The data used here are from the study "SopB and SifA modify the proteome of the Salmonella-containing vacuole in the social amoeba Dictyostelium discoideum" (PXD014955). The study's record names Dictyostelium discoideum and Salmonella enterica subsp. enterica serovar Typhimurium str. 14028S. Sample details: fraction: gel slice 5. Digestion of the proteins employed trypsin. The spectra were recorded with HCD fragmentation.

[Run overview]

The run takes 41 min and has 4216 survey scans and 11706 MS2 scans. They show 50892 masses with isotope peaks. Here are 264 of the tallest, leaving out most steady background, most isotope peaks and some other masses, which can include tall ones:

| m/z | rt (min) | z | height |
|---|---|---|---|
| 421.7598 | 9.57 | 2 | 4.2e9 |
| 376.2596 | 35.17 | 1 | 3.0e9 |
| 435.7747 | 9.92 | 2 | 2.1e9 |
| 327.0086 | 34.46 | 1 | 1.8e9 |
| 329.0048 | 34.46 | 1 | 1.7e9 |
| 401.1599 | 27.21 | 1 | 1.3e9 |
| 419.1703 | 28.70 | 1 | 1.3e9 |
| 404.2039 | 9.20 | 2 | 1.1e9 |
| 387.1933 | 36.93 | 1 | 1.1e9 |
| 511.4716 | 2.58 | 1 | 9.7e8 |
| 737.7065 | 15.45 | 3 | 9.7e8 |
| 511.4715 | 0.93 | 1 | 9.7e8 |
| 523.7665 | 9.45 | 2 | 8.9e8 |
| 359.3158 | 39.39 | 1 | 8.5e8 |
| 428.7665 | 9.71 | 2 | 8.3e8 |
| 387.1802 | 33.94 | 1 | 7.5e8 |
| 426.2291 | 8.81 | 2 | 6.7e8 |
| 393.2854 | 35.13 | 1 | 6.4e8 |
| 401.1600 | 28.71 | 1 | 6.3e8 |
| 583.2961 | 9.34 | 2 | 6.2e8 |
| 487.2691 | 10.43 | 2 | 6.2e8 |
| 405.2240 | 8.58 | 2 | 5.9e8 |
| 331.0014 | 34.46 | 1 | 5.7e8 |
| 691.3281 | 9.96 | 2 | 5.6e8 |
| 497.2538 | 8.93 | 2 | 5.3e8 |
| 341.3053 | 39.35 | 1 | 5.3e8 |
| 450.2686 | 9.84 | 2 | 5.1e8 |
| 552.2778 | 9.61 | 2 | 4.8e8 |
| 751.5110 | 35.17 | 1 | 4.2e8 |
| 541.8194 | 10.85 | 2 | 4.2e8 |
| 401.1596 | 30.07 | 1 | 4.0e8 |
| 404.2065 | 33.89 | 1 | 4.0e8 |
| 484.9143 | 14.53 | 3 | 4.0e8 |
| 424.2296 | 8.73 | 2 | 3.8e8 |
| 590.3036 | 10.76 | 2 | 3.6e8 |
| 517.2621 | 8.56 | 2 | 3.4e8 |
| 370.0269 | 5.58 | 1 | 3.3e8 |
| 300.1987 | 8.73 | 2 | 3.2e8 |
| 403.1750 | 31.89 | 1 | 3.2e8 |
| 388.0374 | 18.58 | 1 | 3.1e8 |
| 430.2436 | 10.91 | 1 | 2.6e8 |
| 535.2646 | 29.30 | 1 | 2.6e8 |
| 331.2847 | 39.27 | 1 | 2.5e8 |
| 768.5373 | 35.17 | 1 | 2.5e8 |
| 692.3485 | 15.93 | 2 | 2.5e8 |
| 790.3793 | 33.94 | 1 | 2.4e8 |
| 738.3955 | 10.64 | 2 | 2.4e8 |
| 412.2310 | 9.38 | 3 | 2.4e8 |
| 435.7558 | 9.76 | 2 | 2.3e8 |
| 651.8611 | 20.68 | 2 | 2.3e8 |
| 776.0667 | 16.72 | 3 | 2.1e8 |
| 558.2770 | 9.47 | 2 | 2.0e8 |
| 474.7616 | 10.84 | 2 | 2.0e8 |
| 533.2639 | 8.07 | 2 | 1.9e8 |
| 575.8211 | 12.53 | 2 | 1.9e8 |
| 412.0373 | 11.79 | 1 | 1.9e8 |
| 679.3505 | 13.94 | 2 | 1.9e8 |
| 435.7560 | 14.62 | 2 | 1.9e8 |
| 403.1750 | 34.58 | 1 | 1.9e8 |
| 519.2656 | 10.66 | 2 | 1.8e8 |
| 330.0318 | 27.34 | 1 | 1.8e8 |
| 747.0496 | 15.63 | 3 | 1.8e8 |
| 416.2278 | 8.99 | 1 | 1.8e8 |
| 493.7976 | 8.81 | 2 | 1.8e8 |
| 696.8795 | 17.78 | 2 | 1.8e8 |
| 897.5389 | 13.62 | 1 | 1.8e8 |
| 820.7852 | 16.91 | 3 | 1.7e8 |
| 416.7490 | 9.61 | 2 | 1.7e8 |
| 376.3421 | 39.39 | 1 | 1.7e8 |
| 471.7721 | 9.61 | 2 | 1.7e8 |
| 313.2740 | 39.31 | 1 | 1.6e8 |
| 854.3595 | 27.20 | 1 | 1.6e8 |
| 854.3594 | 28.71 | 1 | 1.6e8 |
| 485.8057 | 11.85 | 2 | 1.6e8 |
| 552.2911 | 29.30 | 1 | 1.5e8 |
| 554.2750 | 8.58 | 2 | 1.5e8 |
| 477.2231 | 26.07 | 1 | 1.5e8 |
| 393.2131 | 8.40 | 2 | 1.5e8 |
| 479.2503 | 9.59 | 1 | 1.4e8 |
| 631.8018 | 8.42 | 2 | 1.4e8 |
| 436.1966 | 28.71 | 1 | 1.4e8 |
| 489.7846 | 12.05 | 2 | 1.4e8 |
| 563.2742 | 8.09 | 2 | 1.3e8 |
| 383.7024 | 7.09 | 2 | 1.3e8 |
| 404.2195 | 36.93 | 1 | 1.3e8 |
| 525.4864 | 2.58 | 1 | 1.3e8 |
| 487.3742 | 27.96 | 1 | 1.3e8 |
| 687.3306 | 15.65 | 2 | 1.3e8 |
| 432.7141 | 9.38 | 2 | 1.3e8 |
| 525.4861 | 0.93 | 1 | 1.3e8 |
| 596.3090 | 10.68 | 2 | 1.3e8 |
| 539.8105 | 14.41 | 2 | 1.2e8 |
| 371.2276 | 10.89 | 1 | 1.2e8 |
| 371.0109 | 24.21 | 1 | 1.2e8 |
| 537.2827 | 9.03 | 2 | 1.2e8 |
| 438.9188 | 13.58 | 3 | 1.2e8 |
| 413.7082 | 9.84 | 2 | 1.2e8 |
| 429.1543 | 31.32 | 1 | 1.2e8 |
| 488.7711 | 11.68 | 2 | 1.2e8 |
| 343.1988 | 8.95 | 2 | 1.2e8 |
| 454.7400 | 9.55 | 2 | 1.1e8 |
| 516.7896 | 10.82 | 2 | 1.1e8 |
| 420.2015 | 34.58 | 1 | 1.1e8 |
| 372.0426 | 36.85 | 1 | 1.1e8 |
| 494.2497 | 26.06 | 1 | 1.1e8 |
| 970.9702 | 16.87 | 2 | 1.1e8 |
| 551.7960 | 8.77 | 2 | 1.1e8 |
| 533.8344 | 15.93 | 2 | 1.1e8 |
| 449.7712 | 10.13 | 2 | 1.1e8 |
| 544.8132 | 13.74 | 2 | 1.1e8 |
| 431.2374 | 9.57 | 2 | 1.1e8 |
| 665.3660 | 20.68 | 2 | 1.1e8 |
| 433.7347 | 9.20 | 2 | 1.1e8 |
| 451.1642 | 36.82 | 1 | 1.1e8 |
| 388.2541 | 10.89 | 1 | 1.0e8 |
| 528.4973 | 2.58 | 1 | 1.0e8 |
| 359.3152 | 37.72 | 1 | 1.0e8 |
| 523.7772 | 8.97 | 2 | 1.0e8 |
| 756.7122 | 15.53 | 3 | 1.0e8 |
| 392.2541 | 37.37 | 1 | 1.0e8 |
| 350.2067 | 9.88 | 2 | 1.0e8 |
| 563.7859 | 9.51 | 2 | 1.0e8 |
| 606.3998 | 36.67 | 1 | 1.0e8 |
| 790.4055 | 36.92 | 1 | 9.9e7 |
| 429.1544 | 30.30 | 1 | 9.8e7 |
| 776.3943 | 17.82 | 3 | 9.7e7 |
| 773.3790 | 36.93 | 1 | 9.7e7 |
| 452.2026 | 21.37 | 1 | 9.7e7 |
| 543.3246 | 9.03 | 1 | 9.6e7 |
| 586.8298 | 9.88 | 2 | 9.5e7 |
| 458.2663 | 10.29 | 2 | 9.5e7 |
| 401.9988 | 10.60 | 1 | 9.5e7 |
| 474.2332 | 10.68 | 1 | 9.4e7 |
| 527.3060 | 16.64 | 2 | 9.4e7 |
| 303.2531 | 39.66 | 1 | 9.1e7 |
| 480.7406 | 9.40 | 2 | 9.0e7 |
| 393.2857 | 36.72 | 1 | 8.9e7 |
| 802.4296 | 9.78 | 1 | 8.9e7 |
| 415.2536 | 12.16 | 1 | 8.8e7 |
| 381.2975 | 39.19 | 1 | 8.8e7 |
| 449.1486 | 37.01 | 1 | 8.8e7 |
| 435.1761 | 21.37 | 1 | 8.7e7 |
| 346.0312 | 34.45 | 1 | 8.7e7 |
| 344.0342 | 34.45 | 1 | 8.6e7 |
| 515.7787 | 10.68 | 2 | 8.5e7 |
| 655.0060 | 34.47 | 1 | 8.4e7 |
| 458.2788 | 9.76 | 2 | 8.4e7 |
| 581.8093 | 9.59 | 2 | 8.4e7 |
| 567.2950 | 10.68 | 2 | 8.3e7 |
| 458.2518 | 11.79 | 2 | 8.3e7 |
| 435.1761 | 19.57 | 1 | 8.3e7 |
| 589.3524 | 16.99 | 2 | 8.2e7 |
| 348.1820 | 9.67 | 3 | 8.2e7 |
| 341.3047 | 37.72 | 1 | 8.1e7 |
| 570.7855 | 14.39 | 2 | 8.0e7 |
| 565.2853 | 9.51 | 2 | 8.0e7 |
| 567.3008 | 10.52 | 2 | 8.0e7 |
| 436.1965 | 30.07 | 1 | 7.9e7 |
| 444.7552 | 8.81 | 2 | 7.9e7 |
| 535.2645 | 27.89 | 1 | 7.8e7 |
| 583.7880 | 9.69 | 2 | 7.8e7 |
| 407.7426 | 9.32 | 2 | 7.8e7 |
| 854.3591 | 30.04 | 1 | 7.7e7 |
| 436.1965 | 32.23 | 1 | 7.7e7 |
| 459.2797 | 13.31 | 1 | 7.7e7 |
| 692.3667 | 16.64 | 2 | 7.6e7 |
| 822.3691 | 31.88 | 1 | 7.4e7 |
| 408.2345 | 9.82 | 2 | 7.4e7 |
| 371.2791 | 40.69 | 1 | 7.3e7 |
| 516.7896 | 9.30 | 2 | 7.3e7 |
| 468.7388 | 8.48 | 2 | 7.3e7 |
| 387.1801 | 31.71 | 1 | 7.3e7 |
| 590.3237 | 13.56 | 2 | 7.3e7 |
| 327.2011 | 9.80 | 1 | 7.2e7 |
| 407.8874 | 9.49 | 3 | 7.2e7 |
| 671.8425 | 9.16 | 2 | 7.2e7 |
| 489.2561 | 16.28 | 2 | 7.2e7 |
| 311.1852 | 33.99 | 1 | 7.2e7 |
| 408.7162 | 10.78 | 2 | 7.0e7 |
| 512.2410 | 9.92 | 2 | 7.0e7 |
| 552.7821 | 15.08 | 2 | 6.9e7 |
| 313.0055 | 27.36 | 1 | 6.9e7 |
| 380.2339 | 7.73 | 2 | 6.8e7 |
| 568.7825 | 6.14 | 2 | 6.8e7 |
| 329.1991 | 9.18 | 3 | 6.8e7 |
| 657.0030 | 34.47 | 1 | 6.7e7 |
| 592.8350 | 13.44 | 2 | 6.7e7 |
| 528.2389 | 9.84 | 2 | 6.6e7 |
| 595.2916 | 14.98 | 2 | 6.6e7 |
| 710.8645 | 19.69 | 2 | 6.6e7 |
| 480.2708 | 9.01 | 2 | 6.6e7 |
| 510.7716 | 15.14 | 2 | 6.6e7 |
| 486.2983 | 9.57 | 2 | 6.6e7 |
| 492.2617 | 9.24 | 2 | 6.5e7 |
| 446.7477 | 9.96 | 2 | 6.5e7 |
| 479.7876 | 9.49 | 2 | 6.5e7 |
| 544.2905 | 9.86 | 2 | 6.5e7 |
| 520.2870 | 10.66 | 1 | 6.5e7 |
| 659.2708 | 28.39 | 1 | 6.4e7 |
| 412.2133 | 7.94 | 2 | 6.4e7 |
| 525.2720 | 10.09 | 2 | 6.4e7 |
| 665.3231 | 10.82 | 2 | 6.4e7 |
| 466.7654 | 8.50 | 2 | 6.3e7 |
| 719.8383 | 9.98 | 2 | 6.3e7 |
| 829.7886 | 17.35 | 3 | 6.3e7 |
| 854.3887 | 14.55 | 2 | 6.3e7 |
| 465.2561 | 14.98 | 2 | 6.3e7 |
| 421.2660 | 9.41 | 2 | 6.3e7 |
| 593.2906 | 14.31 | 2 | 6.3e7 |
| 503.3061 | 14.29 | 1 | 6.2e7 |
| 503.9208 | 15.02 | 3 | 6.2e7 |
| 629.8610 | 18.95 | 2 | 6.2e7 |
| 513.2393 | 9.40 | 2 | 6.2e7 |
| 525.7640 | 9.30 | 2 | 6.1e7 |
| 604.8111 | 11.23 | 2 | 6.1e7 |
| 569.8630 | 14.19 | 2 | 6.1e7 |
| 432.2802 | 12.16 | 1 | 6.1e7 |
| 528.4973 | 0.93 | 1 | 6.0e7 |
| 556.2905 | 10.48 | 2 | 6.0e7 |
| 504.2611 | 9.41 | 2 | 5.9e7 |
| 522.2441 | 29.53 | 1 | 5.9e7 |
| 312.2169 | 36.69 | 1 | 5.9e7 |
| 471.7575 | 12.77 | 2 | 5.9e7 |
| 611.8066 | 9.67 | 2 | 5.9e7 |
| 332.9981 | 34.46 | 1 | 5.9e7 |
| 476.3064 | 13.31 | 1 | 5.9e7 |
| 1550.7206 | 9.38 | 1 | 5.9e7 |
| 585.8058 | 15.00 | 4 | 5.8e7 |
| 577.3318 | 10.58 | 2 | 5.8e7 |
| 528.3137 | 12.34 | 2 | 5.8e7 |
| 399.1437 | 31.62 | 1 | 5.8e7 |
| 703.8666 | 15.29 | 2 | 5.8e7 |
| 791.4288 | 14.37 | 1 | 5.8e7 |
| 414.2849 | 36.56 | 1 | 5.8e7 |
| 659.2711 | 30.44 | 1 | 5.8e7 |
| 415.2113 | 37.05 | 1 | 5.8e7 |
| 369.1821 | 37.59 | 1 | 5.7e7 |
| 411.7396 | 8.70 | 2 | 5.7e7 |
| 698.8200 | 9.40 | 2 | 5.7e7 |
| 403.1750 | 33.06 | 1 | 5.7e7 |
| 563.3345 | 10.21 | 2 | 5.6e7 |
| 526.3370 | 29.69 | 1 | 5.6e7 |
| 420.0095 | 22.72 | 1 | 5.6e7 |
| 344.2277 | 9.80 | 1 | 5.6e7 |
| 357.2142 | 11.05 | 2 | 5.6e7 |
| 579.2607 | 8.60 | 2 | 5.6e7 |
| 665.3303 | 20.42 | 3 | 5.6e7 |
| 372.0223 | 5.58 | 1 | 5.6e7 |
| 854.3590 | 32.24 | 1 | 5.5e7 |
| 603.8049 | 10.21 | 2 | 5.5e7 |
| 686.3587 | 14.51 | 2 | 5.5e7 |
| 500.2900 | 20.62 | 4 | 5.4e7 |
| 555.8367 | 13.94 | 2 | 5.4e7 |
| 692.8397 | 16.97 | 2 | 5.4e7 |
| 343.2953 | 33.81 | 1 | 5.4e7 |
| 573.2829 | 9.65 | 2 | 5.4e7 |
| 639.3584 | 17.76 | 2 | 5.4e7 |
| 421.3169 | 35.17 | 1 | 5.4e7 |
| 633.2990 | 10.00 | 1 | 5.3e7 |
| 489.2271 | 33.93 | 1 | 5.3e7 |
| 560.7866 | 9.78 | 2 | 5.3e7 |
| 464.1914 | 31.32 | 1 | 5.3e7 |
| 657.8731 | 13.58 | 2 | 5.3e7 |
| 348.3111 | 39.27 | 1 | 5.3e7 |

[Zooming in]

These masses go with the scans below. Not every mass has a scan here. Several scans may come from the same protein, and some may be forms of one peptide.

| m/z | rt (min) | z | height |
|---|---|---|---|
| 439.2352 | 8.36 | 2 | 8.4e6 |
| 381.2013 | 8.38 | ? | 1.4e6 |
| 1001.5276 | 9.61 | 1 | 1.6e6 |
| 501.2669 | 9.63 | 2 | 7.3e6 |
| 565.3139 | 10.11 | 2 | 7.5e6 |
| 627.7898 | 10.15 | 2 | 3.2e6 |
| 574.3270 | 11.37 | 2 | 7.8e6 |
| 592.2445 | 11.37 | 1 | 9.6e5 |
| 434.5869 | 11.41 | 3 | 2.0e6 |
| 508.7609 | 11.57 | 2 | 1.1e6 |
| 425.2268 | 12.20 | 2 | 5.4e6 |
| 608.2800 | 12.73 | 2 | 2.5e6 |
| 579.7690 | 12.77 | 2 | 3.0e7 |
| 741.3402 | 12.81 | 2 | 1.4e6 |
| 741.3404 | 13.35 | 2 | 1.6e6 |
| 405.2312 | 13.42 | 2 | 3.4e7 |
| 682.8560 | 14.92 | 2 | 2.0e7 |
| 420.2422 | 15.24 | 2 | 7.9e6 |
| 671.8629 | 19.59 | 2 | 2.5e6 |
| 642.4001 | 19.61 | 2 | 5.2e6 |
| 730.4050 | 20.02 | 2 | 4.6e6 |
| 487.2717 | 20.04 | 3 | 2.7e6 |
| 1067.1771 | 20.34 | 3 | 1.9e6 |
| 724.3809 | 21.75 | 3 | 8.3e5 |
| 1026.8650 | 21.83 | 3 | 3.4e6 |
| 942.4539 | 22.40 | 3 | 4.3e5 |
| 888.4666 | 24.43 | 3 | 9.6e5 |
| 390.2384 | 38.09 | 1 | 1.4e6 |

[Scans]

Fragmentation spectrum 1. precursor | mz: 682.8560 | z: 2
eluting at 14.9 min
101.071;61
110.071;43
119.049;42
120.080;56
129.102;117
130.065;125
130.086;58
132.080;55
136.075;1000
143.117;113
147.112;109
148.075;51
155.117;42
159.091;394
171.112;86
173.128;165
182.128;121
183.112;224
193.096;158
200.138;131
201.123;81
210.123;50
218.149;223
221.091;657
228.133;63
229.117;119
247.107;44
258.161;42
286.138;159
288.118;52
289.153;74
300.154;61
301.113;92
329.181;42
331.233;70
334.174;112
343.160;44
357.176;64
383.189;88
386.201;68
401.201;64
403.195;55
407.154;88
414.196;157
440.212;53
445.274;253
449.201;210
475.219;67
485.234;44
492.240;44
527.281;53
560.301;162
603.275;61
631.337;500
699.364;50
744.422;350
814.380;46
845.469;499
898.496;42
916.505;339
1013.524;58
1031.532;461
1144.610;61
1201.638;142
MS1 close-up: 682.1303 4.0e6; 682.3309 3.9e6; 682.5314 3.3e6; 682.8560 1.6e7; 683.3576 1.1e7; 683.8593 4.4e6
Ions assigned: {"y(1)-H2O": 129.102, "y(1)-NH3": 130.086, "imm. Y": 136.075, "int(GL-CO)": 143.117, "y(1)": 147.112, "int(GL)": 171.112, "a(2)": 193.096, "y(2)-H2O": 200.138, "y(2)-NH3": 201.123, "y(2)": 218.149, "b(2)": 221.091, "int(NI)": 228.133, "int(LD)": 229.117, "int(GLD)": 286.138, "int(DAT)": 288.118, "int(LDA)": 300.154, "int(ADN)": 301.113, "y(3)": 331.233, "b(3)": 334.174, "int(DNI)": 343.160, "int(GLDA)": 357.176, "int(LDAT)": 401.201, "int(IADN)": 414.196, "y(4)": 445.274, "b(4)": 449.201, "y(5)": 560.301, "b(6)-H2O": 603.275, "y(6)": 631.337, "y(7)": 744.422, "y(8)": 845.469, "y(9)-H2O": 898.496, "y(9)": 916.505, "y(10)-H2O": 1013.524, "y(10)": 1031.532, "y(11)": 1144.610, "y(12)": 1201.638}
Peptide: YGLDATIADNIAK
Est. probability: 0.99
Runners-up: n/a

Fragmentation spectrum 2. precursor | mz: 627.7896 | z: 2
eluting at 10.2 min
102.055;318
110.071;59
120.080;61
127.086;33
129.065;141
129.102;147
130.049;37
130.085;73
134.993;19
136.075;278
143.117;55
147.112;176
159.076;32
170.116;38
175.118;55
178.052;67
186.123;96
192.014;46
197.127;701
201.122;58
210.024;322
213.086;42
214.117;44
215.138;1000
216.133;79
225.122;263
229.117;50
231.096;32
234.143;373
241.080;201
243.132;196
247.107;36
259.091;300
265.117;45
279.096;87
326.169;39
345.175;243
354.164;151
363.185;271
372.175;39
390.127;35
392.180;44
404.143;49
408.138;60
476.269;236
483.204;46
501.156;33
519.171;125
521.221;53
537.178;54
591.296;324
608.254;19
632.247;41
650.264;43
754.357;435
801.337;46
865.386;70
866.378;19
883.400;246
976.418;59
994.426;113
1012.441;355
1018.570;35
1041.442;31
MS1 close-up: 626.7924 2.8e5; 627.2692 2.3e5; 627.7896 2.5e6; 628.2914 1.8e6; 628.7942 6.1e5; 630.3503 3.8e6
Ions assigned: {"a(1)": 102.055, "y(1)-H2O": 129.102, "y(1)-NH3": 130.085, "imm. Y": 136.075, "y(1)": 147.112, "int(DI-CO)": 201.122, "a(2)": 215.138, "y(2)-H2O": 216.133, "b(2)-H2O": 225.122, "int(DI)": 229.117, "int(EE-CO)": 231.096, "y(2)": 234.143, "int(EE-H2O)": 241.080, "b(2)": 243.132, "int(EE)": 259.091, "int(YD)": 279.096, "y(3)-H2O": 345.175, "b(3)-H2O": 354.164, "y(3)": 363.185, "b(3)": 372.175, "int(EYD-H2O)": 390.127, "int(YDI)": 392.180, "int(EYD)": 408.138, "y(4)": 476.269, "b(4)-H2O": 483.204, "int(EYDI)": 521.221, "int(EEYD)": 537.178, "y(5)": 591.296, "y(6)": 754.357, "y(7)-H2O": 865.386, "y(7)-NH3": 866.378, "y(7)": 883.400, "y(8)-H2O": 994.426, "y(8)": 1012.441}
Peptide: EIEEYDIESK
Est. probability: 0.99
Runners-up: n/a

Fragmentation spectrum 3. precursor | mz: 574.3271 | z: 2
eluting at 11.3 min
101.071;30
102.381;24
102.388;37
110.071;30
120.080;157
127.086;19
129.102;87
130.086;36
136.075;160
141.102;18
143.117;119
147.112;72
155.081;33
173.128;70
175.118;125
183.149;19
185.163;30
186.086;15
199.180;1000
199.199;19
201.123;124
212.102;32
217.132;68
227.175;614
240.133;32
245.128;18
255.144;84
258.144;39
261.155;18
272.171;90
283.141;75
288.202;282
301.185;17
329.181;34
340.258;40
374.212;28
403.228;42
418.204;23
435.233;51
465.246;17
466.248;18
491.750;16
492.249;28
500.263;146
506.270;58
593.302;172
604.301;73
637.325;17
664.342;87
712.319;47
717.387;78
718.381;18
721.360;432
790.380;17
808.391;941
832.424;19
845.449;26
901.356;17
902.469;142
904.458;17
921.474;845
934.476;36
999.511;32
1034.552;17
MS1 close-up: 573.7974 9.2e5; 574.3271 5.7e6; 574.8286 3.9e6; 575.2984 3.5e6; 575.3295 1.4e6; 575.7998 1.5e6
Ions assigned: {"imm. Y": 136.075, "int(IS-CO)": 173.128, "y(1)": 175.118, "a(2)": 199.180, "int(IS)": 201.123, "b(2)": 227.175, "int(ISG-H2O)": 240.133, "y(2)-NH3": 255.144, "int(ISG)": 258.144, "y(2)": 272.171, "int(ISGA)": 329.181, "b(3)": 340.258, "y(3)-NH3": 418.204, "y(3)": 435.233, "y(4)": 506.270, "y(5)": 593.302, "y(6)": 664.342, "y(7)": 721.360, "y(8)-H2O": 790.380, "y(8)": 808.391, "y(9)": 921.474, "y(10)": 1034.552}
Peptide: LIISGASAYPR
Est. probability: 0.99
Runners-up: n/a
Further peaks fit a co-eluting peptide: FPGQLNSDLR, 2+, precursor 573.80. Ions: b(2) 245.128, y(2) 288.202, y(3) 403.228, y(5) 604.301, y(6) 717.387, y(7) 845.449, y(8) 902.469, y(9) 999.511

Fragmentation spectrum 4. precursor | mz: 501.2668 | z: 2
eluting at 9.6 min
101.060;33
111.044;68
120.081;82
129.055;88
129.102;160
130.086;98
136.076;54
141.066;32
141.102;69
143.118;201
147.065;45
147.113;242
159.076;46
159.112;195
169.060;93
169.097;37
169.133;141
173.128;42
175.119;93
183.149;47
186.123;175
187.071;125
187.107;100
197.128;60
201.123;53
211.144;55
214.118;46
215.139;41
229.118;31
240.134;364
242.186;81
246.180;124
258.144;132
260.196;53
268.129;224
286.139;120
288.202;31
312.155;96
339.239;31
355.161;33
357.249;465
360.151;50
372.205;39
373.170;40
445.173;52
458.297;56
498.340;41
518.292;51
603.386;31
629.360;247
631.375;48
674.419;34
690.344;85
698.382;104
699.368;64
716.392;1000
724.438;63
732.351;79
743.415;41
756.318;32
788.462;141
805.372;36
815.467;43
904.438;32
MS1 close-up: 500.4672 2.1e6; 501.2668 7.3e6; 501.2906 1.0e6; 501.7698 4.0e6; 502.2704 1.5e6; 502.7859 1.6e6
Ions assigned: {"y(1)-H2O": 129.102, "y(1)-NH3": 130.086, "y(1)": 147.113, "a(2)": 159.076, "int(SV-CO)": 159.112, "b(2)-H2O": 169.060, "int(SV-H2O)": 169.097, "int(PL-CO)": 183.149, "b(2)": 187.071, "int(SV)": 187.107, "int(PL)": 211.144, "y(2)-H2O": 242.186, "a(3)": 258.144, "y(2)": 260.196, "b(3)-H2O": 268.129, "b(3)": 286.139, "y(3)-H2O": 339.239, "b(4)-H2O": 355.161, "y(3)": 357.249, "int(SGNT)": 360.151, "b(4)": 373.170, "y(4)": 458.297, "y(6)": 629.360, "y(7)-H2O": 698.382, "y(7)-NH3": 699.368, "y(7)": 716.392, "y(8)": 815.467}
Peptide: [Acetyl]-GSVSGNTPLK
Est. probability: 0.99
Runners-up: n/a

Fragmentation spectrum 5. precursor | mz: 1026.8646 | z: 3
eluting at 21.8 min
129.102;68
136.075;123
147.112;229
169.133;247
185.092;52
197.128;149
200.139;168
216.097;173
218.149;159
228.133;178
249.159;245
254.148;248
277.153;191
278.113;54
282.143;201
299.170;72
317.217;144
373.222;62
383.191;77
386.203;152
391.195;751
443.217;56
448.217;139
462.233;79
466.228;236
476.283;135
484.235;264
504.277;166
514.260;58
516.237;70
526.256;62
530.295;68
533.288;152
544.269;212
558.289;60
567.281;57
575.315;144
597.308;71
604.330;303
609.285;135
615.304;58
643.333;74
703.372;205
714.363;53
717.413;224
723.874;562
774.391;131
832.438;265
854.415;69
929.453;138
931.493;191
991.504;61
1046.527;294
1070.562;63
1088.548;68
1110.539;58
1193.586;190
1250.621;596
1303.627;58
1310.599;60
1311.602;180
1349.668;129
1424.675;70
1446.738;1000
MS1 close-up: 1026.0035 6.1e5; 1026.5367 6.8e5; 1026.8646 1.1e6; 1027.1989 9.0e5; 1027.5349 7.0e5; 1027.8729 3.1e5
Ions assigned: {"y(1)-H2O": 129.102, "imm. Y": 136.075, "y(1)": 147.112, "int(PV-CO)": 169.133, "int(PV)": 197.128, "y(2)-H2O": 200.139, "int(NT)": 216.097, "y(2)": 218.149, "int(NL)": 228.133, "a(2)": 249.159, "int(PVG)": 254.148, "b(2)": 277.153, "int(YN)": 278.113, "int(NLA)": 299.170, "y(3)": 317.217, "int(TGLN)": 386.203, "b(3)": 391.195, "int(YNLA)": 462.233, "a(4)": 476.283, "b(4)": 504.277, "y(5)": 533.288, "b(5)-NH3": 558.289, "b(5)": 575.315, "y(11)^2": 597.308, "y(6)": 604.330, "b(6)": 703.372, "y(7)": 717.413, "y(14)^2": 723.874, "y(15)^2": 774.391, "y(8)": 832.438, "y(9)": 931.493, "y(10)": 1046.527, "b(11)-H2O": 1070.562, "y(11)": 1193.586, "y(12)": 1250.621, "y(13)": 1349.668, "y(14)": 1446.738}
Peptide: LYNLAQGGTAVGTGLNTPVGFDVDIASEVAK via the M+1 peak
Est. probability: 0.98
Runners-up: n/a

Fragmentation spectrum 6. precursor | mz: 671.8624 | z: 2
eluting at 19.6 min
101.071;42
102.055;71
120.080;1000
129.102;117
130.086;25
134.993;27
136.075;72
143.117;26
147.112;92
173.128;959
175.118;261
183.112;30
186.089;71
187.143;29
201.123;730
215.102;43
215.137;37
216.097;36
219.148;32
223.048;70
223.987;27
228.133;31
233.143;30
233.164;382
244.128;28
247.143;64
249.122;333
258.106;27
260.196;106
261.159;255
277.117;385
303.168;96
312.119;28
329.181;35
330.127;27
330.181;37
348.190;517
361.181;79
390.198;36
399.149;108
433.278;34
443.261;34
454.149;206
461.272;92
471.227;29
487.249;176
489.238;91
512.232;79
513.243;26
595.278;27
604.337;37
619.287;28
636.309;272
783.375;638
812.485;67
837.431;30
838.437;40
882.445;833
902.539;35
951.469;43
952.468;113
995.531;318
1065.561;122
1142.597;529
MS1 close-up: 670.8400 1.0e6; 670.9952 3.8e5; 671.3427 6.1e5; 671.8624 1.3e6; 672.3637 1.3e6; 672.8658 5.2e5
Ions assigned: {"imm. Q": 101.071, "imm. E": 102.055, "imm. F": 120.080, "a(2)": 173.128, "y(1)": 175.118, "b(2)-H2O": 183.112, "b(2)": 201.123, "int(VF-CO)": 219.148, "int(FI-CO)": 233.164, "int(VF)": 247.143, "int(FI)": 261.159, "b(3)-H2O": 330.181, "b(3)": 348.190, "y(3)": 361.181, "a(4)": 433.278, "b(4)-H2O": 443.261, "b(4)": 461.272, "y(4)-H2O": 471.227, "y(4)": 489.238, "y(5)-NH3": 619.287, "y(5)": 636.309, "y(6)": 783.375, "y(7)": 882.445, "y(8)": 995.531, "y(9)": 1142.597}
Peptide: TVFIVFFQGER
Est. probability: 0.99
Runners-up: n/a

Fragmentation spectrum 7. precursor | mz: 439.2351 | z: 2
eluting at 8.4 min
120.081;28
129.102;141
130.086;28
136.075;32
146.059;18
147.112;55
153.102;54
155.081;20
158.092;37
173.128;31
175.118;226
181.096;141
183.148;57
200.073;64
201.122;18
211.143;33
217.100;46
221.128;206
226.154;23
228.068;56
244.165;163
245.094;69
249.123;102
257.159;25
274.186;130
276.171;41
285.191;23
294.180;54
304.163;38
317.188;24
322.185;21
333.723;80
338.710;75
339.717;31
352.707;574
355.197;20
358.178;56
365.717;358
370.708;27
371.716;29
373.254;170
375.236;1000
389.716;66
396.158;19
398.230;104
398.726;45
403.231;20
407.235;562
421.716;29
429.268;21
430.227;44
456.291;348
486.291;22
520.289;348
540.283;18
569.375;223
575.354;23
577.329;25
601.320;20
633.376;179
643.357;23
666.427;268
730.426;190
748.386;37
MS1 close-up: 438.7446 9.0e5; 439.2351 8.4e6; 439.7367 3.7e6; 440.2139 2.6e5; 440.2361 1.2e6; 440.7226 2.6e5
Ions assigned: {"y(1)-NH3": 158.092, "y(1)": 175.118, "b(2)-CH4SO": 181.096, "a(2)": 217.100, "b(2)": 245.094, "y(2)-NH3": 257.159, "y(2)": 274.186, "y(5)-CH4SO^2": 285.191, "b(3)-CH4SO": 294.180, "y(5)^2": 317.188, "b(3)": 358.178, "y(6)^2": 365.717, "y(3)": 373.254, "precursor-CH4SO^2": 407.235, "precursor-H2O^2": 430.227, "y(4)-CH4SO": 456.291, "y(4)": 520.289, "b(5)-CH4SO": 540.283, "y(5)-CH4SO": 569.375, "y(5)": 633.376, "y(6)-CH4SO": 666.427, "y(6)": 730.426}
Peptide: M[Oxidation]PLM[Oxidation]VVR
Est. probability: 0.99
Runners-up: n/a

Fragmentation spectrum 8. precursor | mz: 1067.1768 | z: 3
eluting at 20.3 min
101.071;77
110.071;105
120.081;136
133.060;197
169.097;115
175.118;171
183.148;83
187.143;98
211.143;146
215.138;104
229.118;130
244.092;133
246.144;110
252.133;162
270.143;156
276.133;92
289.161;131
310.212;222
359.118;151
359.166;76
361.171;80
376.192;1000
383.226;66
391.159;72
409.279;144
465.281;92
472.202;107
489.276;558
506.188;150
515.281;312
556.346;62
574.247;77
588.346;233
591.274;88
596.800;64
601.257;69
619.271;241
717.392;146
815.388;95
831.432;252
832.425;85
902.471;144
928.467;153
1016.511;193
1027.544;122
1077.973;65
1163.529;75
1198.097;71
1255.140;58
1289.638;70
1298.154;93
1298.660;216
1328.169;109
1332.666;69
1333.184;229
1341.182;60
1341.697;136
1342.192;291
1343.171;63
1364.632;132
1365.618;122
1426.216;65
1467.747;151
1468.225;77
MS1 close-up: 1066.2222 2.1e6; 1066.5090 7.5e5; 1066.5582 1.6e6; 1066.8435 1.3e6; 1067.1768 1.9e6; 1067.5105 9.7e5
Ions assigned: {"imm. Q": 101.071, "imm. F": 120.081, "y(1)": 175.118, "int(PL-CO)": 183.148, "int(PL)": 211.143, "b(2)": 229.118, "int(DQ)": 244.092, "int(QF)": 276.133, "y(2)": 289.161, "int(PLV)": 310.212, "int(DDQ)": 359.118, "y(3)-NH3": 359.166, "y(3)": 376.192, "int(DQF)": 391.159, "int(PLVV)": 409.279, "b(4)": 472.202, "y(4)": 489.276, "int(DDQF)": 506.188, "int(PLVVF)": 556.346, "y(5)": 588.346, "a(5)": 591.274, "b(5)-H2O": 601.257, "b(5)": 619.271, "y(6)": 717.392, "y(7)": 831.432, "y(8)": 902.471, "b(8)": 928.467, "y(9)": 1016.511, "b(9)": 1027.544, "y(12)": 1364.632}
Peptide: LDDQFPLVVFQTGSGTQSNM[Oxidation]NANEVISNR via the M+2 peak
Est. probability: 0.90
Runners-up: LDDQFPLVVFQTGSGTQSN[Deamidated]M[Oxidation]NANEVISNR via the M+1 peak 0.05
Deamidation and a 13C precursor both add about 1 Da.

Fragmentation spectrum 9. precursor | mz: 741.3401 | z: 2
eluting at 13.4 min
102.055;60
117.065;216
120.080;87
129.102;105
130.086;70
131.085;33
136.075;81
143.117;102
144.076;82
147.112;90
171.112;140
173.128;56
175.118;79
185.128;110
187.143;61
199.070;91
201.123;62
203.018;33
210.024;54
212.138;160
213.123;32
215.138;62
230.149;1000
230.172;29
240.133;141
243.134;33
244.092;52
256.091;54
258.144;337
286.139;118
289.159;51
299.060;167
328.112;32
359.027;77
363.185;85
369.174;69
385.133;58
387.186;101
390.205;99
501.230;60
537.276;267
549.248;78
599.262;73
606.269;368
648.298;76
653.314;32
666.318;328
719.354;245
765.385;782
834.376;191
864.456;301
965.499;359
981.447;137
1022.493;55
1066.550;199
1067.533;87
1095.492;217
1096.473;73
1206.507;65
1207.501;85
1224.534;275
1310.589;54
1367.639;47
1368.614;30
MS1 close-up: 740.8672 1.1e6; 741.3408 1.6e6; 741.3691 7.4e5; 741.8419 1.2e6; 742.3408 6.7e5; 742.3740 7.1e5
Ions assigned: {"imm. E": 102.055, "a(1)": 117.065, "imm. F": 120.080, "y(1)-H2O": 129.102, "y(1)-NH3": 130.086, "int(IG-CO)": 143.117, "y(1)": 147.112, "int(IG)": 171.112, "int(LE-CO)": 215.138, "a(2)": 230.149, "b(2)-H2O": 240.133, "int(LE)": 243.134, "int(EN)": 244.092, "b(2)": 258.144, "int(DIG)": 286.139, "y(3)": 363.185, "b(3)-H2O": 369.174, "b(3)": 387.186, "b(4)": 501.230, "y(5)": 549.248, "y(6)": 606.269, "b(5)": 648.298, "y(7)": 719.354, "y(8)": 834.376, "y(9)": 981.447, "y(10)": 1095.492, "y(11)-NH3": 1207.501, "y(11)": 1224.534}
Peptide: [Carbamidomethyl]-SLENFDIGGESEK
Est. probability: 0.65
Runners-up: n/a

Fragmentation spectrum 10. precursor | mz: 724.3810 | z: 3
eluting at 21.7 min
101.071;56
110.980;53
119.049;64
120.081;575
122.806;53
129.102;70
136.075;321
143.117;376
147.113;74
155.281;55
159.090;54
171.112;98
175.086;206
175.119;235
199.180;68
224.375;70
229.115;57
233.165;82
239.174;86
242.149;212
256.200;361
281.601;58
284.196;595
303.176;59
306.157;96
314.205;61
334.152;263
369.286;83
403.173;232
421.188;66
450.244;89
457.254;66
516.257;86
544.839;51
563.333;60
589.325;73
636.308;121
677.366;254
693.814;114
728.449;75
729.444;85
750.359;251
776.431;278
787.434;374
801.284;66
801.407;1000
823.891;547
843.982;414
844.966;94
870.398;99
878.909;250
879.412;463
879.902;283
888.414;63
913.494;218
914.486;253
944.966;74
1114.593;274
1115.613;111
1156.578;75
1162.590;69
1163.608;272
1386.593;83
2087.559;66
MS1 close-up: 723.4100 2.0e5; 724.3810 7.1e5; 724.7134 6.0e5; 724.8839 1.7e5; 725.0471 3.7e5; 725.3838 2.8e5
Ions assigned: {"imm. Q": 101.071, "imm. F": 120.081, "a(2)": 143.117, "b(2)": 171.112, "y(1)": 175.119, "int(IQ)": 242.149, "a(3)": 256.200, "b(3)": 284.196, "y(2)": 303.176, "y(3)": 450.244, "y(7)^2": 457.254, "y(4)": 563.333, "y(10)^2": 636.308, "y(5)": 677.366, "y(11)^2": 693.814, "y(12)^2": 750.359, "y(6)": 776.431, "y(13)^2": 823.891, "y(14)-H2O^2": 878.909, "y(14)-NH3^2": 879.412, "y(7)": 913.494, "y(9)": 1156.578}
Peptide: LGLIQFLDDNEHVNLFQR
Est. probability: 0.99
Runners-up: n/a

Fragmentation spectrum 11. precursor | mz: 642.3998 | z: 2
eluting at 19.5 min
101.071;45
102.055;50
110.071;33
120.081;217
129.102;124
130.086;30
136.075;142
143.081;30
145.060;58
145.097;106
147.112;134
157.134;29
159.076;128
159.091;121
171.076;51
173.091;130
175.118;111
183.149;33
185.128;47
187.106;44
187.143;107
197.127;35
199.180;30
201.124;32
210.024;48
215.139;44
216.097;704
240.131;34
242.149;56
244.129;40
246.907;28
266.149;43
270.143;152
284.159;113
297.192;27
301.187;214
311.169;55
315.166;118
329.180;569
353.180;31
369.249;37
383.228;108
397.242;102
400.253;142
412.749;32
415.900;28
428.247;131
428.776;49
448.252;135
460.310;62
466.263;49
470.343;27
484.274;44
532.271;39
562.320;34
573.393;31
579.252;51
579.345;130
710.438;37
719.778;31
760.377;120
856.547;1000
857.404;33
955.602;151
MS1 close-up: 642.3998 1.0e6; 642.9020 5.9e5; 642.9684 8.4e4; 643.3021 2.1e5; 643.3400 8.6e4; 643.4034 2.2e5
Ions assigned: {"y(1)-H2O": 129.102, "y(1)-NH3": 130.086, "b(2)": 145.060, "y(1)": 147.112, "int(AL-CO)": 157.134, "int(AL)": 185.128, "int(SV)": 187.106, "int(VP)": 197.127, "int(LS)": 201.124, "b(3)": 216.097, "int(GAL)": 242.149, "int(VPS-H2O)": 266.149, "int(VPS)": 284.159, "a(4)": 301.187, "b(4)-H2O": 311.169, "b(4)": 329.180, "int(VPSV)": 383.228, "int(LVPS)": 397.242, "a(5)": 400.253, "b(5)": 428.247, "y(8)^2": 428.776, "y(4)": 460.310, "int(PSVLS)": 484.274, "y(5)": 573.393, "y(8)": 856.547}
Peptide: SGALVPSVLSIIK
Est. probability: 0.99
Runners-up: n/a

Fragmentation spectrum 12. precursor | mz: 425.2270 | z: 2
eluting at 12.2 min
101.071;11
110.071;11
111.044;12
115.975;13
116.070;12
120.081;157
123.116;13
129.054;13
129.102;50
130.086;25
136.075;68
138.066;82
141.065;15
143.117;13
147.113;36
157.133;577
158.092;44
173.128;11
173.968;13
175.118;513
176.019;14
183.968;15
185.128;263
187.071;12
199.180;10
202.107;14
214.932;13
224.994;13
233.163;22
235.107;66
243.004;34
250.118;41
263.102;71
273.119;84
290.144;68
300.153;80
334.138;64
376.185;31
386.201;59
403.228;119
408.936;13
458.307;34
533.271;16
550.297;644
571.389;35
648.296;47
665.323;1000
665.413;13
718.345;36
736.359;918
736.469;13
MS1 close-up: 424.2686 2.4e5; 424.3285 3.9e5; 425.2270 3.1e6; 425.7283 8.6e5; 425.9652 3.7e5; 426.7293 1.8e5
Ions assigned: {"imm. F": 120.081, "a(2)": 157.133, "y(1)-NH3": 158.092, "y(1)": 175.118, "b(2)": 185.128, "int(AD)": 187.071, "int(DF-CO)": 235.107, "int(DF)": 263.102, "y(2)-NH3": 273.119, "y(2)": 290.144, "b(3)": 300.153, "int(ADF)": 334.138, "int(DFL)": 376.185, "y(3)-NH3": 386.201, "y(3)": 403.228, "y(4)-NH3": 533.271, "y(4)": 550.297, "y(5)-NH3": 648.296, "y(5)": 665.323, "y(6)-H2O": 718.345, "y(6)": 736.359}
Peptide: IADFLDR
Est. probability: 0.99
Runners-up: n/a

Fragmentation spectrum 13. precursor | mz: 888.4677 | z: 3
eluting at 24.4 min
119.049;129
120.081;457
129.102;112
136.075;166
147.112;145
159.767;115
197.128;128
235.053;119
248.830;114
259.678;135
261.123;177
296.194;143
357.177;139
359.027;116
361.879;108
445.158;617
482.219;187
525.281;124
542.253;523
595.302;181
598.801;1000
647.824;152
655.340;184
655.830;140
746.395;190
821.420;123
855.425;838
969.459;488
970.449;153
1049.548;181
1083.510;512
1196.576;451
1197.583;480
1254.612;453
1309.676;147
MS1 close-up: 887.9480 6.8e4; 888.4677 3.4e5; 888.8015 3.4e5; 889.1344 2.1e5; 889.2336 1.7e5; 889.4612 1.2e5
Ions assigned: {"y(1)-H2O": 129.102, "imm. Y": 136.075, "y(1)": 147.112, "int(LM[Oxidation])": 261.123, "b(3)": 357.177, "y(4)": 482.219, "b(9)^2": 525.281, "y(5)": 595.302, "b(10)^2": 598.801, "b(11)^2": 655.340, "b(13)-H2O^2": 746.395, "y(7)": 855.425, "y(8)": 969.459, "b(9)": 1049.548, "b(10)": 1196.576, "b(10) iso1": 1197.583, "y(11)": 1254.612, "b(11)": 1309.676}
Peptide: IDQLLHESLM[Oxidation]LVTALNPYIGYDK via the M+1 peak
Est. probability: 0.90
Runners-up: n/a

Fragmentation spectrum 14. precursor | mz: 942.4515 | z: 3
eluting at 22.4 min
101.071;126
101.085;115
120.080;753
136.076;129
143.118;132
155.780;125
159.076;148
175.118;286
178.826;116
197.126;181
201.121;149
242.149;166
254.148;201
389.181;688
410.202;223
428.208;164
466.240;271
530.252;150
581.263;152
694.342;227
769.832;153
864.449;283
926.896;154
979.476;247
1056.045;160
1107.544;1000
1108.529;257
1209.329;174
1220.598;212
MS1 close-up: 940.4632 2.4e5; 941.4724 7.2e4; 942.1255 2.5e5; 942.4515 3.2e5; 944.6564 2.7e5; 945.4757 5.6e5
Ions assigned: {"imm. Q": 101.071, "imm. F": 120.080, "imm. Y": 136.076, "int(SA)": 159.076, "y(1)": 175.118, "b(2)": 201.121, "int(QI)": 242.149, "b(3)-H2O": 254.148, "int(PYQ)": 389.181, "b(5)-H2O": 428.208, "y(3)": 466.240, "y(4)": 581.263, "y(5)": 694.342, "y(7)": 864.449, "y(8)": 979.476, "y(10)": 1107.544}
Peptide: ISASSIFFESM[Oxidation]PYQIGADGLIDYQR via the M+1 peak
Est. probability: 0.65
Runners-up: ISASSIFFESM[Oxidation]PYQ[Deamidated]IGADGLIDYQR 0.25
Deamidation and a 13C precursor both add about 1 Da.

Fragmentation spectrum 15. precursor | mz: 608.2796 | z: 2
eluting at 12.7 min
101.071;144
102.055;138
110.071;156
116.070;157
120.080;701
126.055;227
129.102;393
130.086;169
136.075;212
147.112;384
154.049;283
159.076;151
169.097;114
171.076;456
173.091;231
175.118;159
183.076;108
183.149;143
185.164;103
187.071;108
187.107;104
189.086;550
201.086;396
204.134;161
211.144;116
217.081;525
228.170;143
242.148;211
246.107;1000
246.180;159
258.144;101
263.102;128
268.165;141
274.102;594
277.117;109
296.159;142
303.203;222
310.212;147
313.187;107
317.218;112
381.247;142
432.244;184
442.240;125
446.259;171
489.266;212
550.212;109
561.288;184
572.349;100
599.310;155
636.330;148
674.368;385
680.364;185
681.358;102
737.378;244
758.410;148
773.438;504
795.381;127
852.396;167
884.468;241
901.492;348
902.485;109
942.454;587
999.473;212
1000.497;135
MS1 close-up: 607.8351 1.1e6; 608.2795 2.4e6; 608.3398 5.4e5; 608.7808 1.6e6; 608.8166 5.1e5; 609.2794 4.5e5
Ions assigned: {"imm. E": 102.055, "imm. F": 120.080, "y(1)-H2O": 129.102, "y(1)-NH3": 130.086, "y(1)": 147.112, "a(2)": 189.086, "b(2)": 217.081, "y(2)-H2O": 228.170, "y(2)": 246.180, "y(3)": 432.244, "y(4)": 489.266, "y(5)": 636.330, "y(6)": 737.378, "y(8)": 999.473}
Peptide: SEFDTFGE[Carbamidomethyl]VK
Est. probability: 0.70
Runners-up: n/a

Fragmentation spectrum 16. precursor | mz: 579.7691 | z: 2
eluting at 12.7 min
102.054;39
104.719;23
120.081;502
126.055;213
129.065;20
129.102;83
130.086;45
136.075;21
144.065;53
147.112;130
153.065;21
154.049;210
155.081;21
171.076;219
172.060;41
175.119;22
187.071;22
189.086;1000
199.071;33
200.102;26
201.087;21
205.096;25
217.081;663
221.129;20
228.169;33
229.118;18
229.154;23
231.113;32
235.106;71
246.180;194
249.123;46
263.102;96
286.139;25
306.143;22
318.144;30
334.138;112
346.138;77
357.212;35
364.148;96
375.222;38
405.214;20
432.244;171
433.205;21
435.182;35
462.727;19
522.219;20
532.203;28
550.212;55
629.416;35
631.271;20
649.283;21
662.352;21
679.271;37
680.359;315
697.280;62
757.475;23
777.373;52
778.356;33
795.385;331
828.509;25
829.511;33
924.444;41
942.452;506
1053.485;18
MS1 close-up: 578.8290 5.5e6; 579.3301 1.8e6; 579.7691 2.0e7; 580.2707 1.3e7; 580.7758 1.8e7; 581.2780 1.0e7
Ions assigned: {"imm. E": 102.054, "imm. F": 120.081, "y(1)-H2O": 129.102, "y(1)-NH3": 130.086, "y(1)": 147.112, "int(GE)": 187.071, "a(2)": 189.086, "b(2)-H2O": 199.071, "int(FG)": 205.096, "b(2)": 217.081, "int(TF-CO)": 221.129, "y(2)-H2O": 228.169, "int(EV)": 229.118, "y(2)-NH3": 229.154, "int(TF-H2O)": 231.113, "int(FD-CO)": 235.106, "y(2)": 246.180, "int(TF)": 249.123, "int(FD)": 263.102, "int(GEV)": 286.139, "int(TFG)": 306.143, "int(FGE)": 334.138, "b(3)-H2O": 346.138, "y(3)-H2O": 357.212, "b(3)": 364.148, "y(3)": 375.222, "y(4)": 432.244, "int(FGEV)": 433.205, "y(8)-H2O^2": 462.727, "y(6)-H2O": 662.352, "y(6)": 680.359, "y(7)-H2O": 777.373, "y(7)-NH3": 778.356, "y(7)": 795.385, "y(8)-H2O": 924.444, "y(8)": 942.452, "y(9)-H2O": 1053.485}
Peptide: SEFDTFGEVK
Est. probability: 0.99
Runners-up: n/a

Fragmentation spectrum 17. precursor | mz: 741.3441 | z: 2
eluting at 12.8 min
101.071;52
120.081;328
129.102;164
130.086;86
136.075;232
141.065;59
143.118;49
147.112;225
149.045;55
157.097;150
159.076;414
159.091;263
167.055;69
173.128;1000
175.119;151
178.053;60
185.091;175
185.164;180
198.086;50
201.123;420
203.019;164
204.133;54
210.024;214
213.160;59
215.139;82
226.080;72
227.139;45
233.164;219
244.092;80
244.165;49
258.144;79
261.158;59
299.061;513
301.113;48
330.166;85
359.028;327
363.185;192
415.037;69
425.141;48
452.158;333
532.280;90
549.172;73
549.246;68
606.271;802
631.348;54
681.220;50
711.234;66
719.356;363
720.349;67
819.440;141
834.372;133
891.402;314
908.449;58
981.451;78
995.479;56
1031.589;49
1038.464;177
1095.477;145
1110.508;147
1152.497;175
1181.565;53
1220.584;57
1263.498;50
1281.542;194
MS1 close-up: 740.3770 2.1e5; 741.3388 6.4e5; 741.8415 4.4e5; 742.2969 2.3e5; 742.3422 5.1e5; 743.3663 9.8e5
Ions assigned: {"imm. F": 120.081, "y(1)-H2O": 129.102, "y(1)-NH3": 130.086, "y(1)": 147.112, "a(2)": 173.128, "b(2)": 201.123, "int(EN-H2O)": 226.080, "int(EN)": 244.092, "y(2)-H2O": 258.144, "b(3)": 330.166, "y(3)": 363.185, "y(5)": 549.246, "y(6)": 606.271, "y(7)": 719.356, "y(8)": 891.402, "y(9)": 1038.464, "y(10)": 1152.497, "y(11)": 1281.542}
Peptide: SLENFD[Carbamidomethyl]IGGESEK
Est. probability: 0.75
Runners-up: n/a

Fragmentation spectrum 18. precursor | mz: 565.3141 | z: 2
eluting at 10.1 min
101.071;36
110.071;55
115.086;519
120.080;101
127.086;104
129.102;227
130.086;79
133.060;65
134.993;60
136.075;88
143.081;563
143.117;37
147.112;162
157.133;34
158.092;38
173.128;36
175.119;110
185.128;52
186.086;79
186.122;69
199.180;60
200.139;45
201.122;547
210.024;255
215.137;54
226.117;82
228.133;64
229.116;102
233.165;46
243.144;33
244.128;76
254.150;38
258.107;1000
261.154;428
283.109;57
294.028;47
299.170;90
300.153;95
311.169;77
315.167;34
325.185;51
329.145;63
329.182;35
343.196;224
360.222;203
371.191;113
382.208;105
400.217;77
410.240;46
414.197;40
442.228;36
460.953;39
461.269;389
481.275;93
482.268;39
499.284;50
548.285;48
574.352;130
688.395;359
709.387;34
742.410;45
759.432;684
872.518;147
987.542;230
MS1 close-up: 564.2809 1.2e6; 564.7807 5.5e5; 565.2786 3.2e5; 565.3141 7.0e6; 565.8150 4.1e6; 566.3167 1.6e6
Ions assigned: {"a(2)": 115.086, "y(1)-H2O": 129.102, "y(1)-NH3": 130.086, "b(2)": 143.081, "y(1)": 147.112, "int(IA-CO)": 157.133, "int(AN-CO)": 158.092, "int(TV-CO)": 173.128, "int(IA)": 185.128, "int(AN)": 186.086, "int(NI-CO)": 200.139, "int(TV)": 201.122, "int(IT)": 215.137, "int(NI)": 228.133, "int(DI)": 229.116, "y(2)-H2O": 243.144, "y(2)-NH3": 244.128, "b(3)": 258.107, "y(2)": 261.154, "int(IAN)": 299.170, "int(ADI)": 300.153, "int(NIT-H2O)": 311.169, "int(TVN)": 315.167, "int(NIT)": 329.182, "y(3)-NH3": 343.196, "y(3)": 360.222, "b(4)": 371.191, "int(ANIT)": 400.217, "int(DIAN)": 414.197, "b(5)": 442.228, "y(4)": 461.269, "y(5)": 574.352, "y(6)": 688.395, "y(7)-NH3": 742.410, "y(7)": 759.432, "y(8)": 872.518, "y(9)": 987.542}
Peptide: AADIANITVNK
Est. probability: 0.99
Runners-up: n/a

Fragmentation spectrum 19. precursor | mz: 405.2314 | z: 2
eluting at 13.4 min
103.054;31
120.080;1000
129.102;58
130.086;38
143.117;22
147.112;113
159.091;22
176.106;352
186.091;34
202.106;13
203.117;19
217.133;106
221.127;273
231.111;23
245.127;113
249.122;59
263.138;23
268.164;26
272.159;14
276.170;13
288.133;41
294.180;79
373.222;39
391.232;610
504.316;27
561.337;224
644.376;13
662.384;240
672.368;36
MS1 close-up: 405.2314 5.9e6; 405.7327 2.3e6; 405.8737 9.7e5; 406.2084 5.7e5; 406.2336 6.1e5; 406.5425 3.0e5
Ions assigned: {"imm. F": 120.080, "y(1)-H2O": 129.102, "y(1)-NH3": 130.086, "y(1)": 147.112, "int(PF-CO)": 217.133, "a(2)": 221.127, "b(2)-H2O": 231.111, "int(PF)": 245.127, "b(2)": 249.122, "int(GLP)": 268.164, "int(TGL)": 272.159, "y(2)-H2O": 276.170, "b(3)-H2O": 288.133, "y(2)": 294.180, "y(3)-H2O": 373.222, "y(3)": 391.232, "y(4)": 504.316, "y(5)": 561.337, "y(6)-H2O": 644.376, "y(6)": 662.384}
Peptide: FTGLPFK
Est. probability: 0.99
Runners-up: n/a

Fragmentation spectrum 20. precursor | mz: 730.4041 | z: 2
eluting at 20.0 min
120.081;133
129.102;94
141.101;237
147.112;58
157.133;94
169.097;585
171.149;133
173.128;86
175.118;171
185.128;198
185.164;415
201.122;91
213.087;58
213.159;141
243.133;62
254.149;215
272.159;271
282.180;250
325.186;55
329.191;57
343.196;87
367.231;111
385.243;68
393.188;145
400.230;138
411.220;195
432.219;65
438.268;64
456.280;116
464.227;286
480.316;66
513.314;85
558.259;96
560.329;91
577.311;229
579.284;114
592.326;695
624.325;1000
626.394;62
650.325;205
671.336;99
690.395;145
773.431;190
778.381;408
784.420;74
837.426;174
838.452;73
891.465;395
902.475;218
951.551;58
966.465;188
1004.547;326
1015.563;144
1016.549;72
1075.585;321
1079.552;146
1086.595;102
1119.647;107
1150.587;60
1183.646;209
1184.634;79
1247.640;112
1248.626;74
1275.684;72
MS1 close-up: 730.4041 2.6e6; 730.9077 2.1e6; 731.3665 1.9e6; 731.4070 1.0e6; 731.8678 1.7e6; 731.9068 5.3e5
Ions assigned: {"y(1)": 175.118, "a(2)": 185.164, "b(2)": 213.159, "int(PAL)": 282.180, "y(3)-CH4SO": 329.191, "y(3)": 393.188, "y(4)-CH4SO": 400.230, "int(PALE)": 411.220, "y(4)": 464.227, "y(5)-CH4SO": 513.314, "int(PALEM[Oxidation])": 558.259, "y(5)": 577.311, "y(11)-CH4SO^2": 592.326, "y(11)^2": 624.325, "y(6)-CH4SO": 626.394, "int(PALEM[Oxidation]L)": 671.336, "y(6)": 690.395, "y(7)-CH4SO": 773.431, "y(7)": 837.426, "y(8)-CH4SO": 902.475, "y(8)": 966.465, "y(9)": 1079.552, "y(10)-CH4SO": 1086.595, "y(10)": 1150.587, "y(11)-CH4SO": 1183.646, "y(11)": 1247.640}
Peptide: LVPALEM[Oxidation]LLAAM[Oxidation]R
Est. probability: 0.99
Runners-up: n/a

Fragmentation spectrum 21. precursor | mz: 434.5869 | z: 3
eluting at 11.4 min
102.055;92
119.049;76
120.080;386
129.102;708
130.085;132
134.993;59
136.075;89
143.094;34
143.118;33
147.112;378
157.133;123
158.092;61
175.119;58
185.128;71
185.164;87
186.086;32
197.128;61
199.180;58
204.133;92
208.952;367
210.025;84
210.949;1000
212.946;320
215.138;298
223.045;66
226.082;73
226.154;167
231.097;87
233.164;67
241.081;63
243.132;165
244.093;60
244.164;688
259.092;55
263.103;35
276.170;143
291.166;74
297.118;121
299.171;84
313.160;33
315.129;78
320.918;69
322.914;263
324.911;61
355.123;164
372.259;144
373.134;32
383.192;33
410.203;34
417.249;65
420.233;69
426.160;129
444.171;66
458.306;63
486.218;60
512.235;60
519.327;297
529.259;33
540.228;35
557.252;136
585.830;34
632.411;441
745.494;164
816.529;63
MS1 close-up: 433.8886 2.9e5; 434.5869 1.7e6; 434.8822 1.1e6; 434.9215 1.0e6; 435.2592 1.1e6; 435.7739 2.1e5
Ions assigned: {"imm. E": 102.055, "imm. F": 120.080, "y(1)-H2O": 129.102, "y(1)-NH3": 130.085, "y(1)": 147.112, "a(2)": 215.138, "y(2)-H2O": 226.154, "b(2)": 243.132, "y(2)": 244.164, "int(ENA-H2O)": 297.118, "int(NAL)": 299.171, "int(ENA)": 315.129, "int(EEN-H2O)": 355.123, "y(3)": 372.259, "int(EEN)": 373.134, "int(EENA)": 444.171, "b(4)": 486.218, "y(4)": 519.327, "a(5)": 529.259, "b(5)-NH3": 540.228, "b(5)": 557.252, "y(10)-H2O^2": 585.830, "y(5)": 632.411, "y(6)": 745.494, "y(7)": 816.529}
Peptide: LEENALLFKPK
Est. probability: 0.99
Runners-up: n/a

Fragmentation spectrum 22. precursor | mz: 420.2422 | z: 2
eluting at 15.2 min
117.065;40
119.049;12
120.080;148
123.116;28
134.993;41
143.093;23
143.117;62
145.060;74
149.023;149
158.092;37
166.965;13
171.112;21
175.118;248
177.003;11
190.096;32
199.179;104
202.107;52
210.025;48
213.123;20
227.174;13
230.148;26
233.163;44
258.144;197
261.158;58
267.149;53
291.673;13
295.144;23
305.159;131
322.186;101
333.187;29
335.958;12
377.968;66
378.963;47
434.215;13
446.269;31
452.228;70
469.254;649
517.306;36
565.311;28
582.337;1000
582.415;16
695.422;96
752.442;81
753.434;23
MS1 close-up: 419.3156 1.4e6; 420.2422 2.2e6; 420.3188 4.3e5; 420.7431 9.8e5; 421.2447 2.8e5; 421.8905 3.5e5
Ions assigned: {"a(2)": 117.065, "imm. F": 120.080, "int(GI-CO)": 143.117, "b(2)": 145.060, "y(1)-NH3": 158.092, "int(GI)": 171.112, "y(1)": 175.118, "int(II-CO)": 199.179, "int(II)": 227.174, "a(3)": 230.148, "int(IF-CO)": 233.163, "b(3)": 258.144, "int(IF)": 261.158, "int(FF-CO)": 267.149, "y(4)^2": 291.673, "int(FF)": 295.144, "y(2)-NH3": 305.159, "y(2)": 322.186, "y(3)-NH3": 452.228, "y(3)": 469.254, "y(4)-NH3": 565.311, "y(4)": 582.337, "y(5)": 695.422, "y(6)": 752.442}
Peptide: SGIIFFR
Est. probability: 0.99
Runners-up: n/a

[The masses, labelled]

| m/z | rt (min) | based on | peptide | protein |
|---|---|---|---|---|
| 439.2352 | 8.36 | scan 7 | M[Oxidation]PLM[Oxidation]VVR | fumH |
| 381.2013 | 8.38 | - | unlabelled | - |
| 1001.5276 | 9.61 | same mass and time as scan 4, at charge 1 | [Acetyl]-GSVSGNTPLK | shmt1 |
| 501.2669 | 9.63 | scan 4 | [Acetyl]-GSVSGNTPLK | shmt1 |
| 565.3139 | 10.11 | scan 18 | AADIANITVNK | shmt1 |
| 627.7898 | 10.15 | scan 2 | EIEEYDIESK | shmt1 |
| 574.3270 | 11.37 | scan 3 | LIISGASAYPR | shmt1 |
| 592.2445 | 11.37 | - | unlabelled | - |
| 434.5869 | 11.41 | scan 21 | LEENALLFKPK | shmt1 |
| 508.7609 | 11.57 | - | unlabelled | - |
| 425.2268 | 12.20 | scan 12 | IADFLDR | shmt1 |
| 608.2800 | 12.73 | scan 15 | SEFDTFGE[Carbamidomethyl]VK (uncertain) | fumH, if the peptide is right |
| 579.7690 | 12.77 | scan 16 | SEFDTFGEVK | fumH |
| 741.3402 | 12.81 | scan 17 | SLENFD[Carbamidomethyl]IGGESEK (uncertain) | fumH, if the peptide is right |
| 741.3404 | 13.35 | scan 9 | [Carbamidomethyl]-SLENFDIGGESEK (uncertain) | fumH, if the peptide is right |
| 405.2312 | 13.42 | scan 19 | FTGLPFK | fumH |
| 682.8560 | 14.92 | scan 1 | YGLDATIADNIAK | fumH |
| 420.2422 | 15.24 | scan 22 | SGIIFFR | shmt1 |
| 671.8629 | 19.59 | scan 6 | TVFIVFFQGER | vatM |
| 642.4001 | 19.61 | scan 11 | SGALVPSVLSIIK | vatM |
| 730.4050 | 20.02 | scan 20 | LVPALEM[Oxidation]LLAAM[Oxidation]R | fumH |
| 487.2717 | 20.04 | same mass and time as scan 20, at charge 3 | LVPALEM[Oxidation]LLAAM[Oxidation]R | fumH |
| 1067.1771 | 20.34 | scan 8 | LDDQFPLVVFQTGSGTQSNM[Oxidation]NANEVISNR via the M+2 peak | fumH |
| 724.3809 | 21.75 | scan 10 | LGLIQFLDDNEHVNLFQR | vatM |
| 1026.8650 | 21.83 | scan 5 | LYNLAQGGTAVGTGLNTPVGFDVDIASEVAK via the M+1 peak | fumH |
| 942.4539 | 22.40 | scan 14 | ISASSIFFESM[Oxidation]PYQIGADGLIDYQR via the M+1 peak (uncertain) | shmt1 |
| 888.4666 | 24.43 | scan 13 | IDQLLHESLM[Oxidation]LVTALNPYIGYDK via the M+1 peak | fumH |
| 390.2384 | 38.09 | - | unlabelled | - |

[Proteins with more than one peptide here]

- Scans 1, 5, 7, 8, 13, 16, 19 and 20: 8 peptides of Fumarate hydratase, mitochondrial (fumH, Q54VA2). These scans cover residues 25-34, 61-67, 83-95, 105-133, 181-193, 243-280 and 419-441 of its 485 residues. Scans 9, 15 and 17 may belong here too.
- Scans 2, 3, 4, 12, 14, 18, 21 and 22: 8 peptides of Serine hydroxymethyltransferase 1 (shmt1, Q54Z26). These scans cover residues 2-11, 144-190, 247-253, 264-273, 358-368 and 403-409 of its 457 residues.
- Scans 6, 10 and 11: 3 peptides of Vacuolar proton translocating ATPase 100 kDa subunit (vatM, Q54E04). These scans cover residues 36-53, 232-242 and 358-370 of its 815 residues.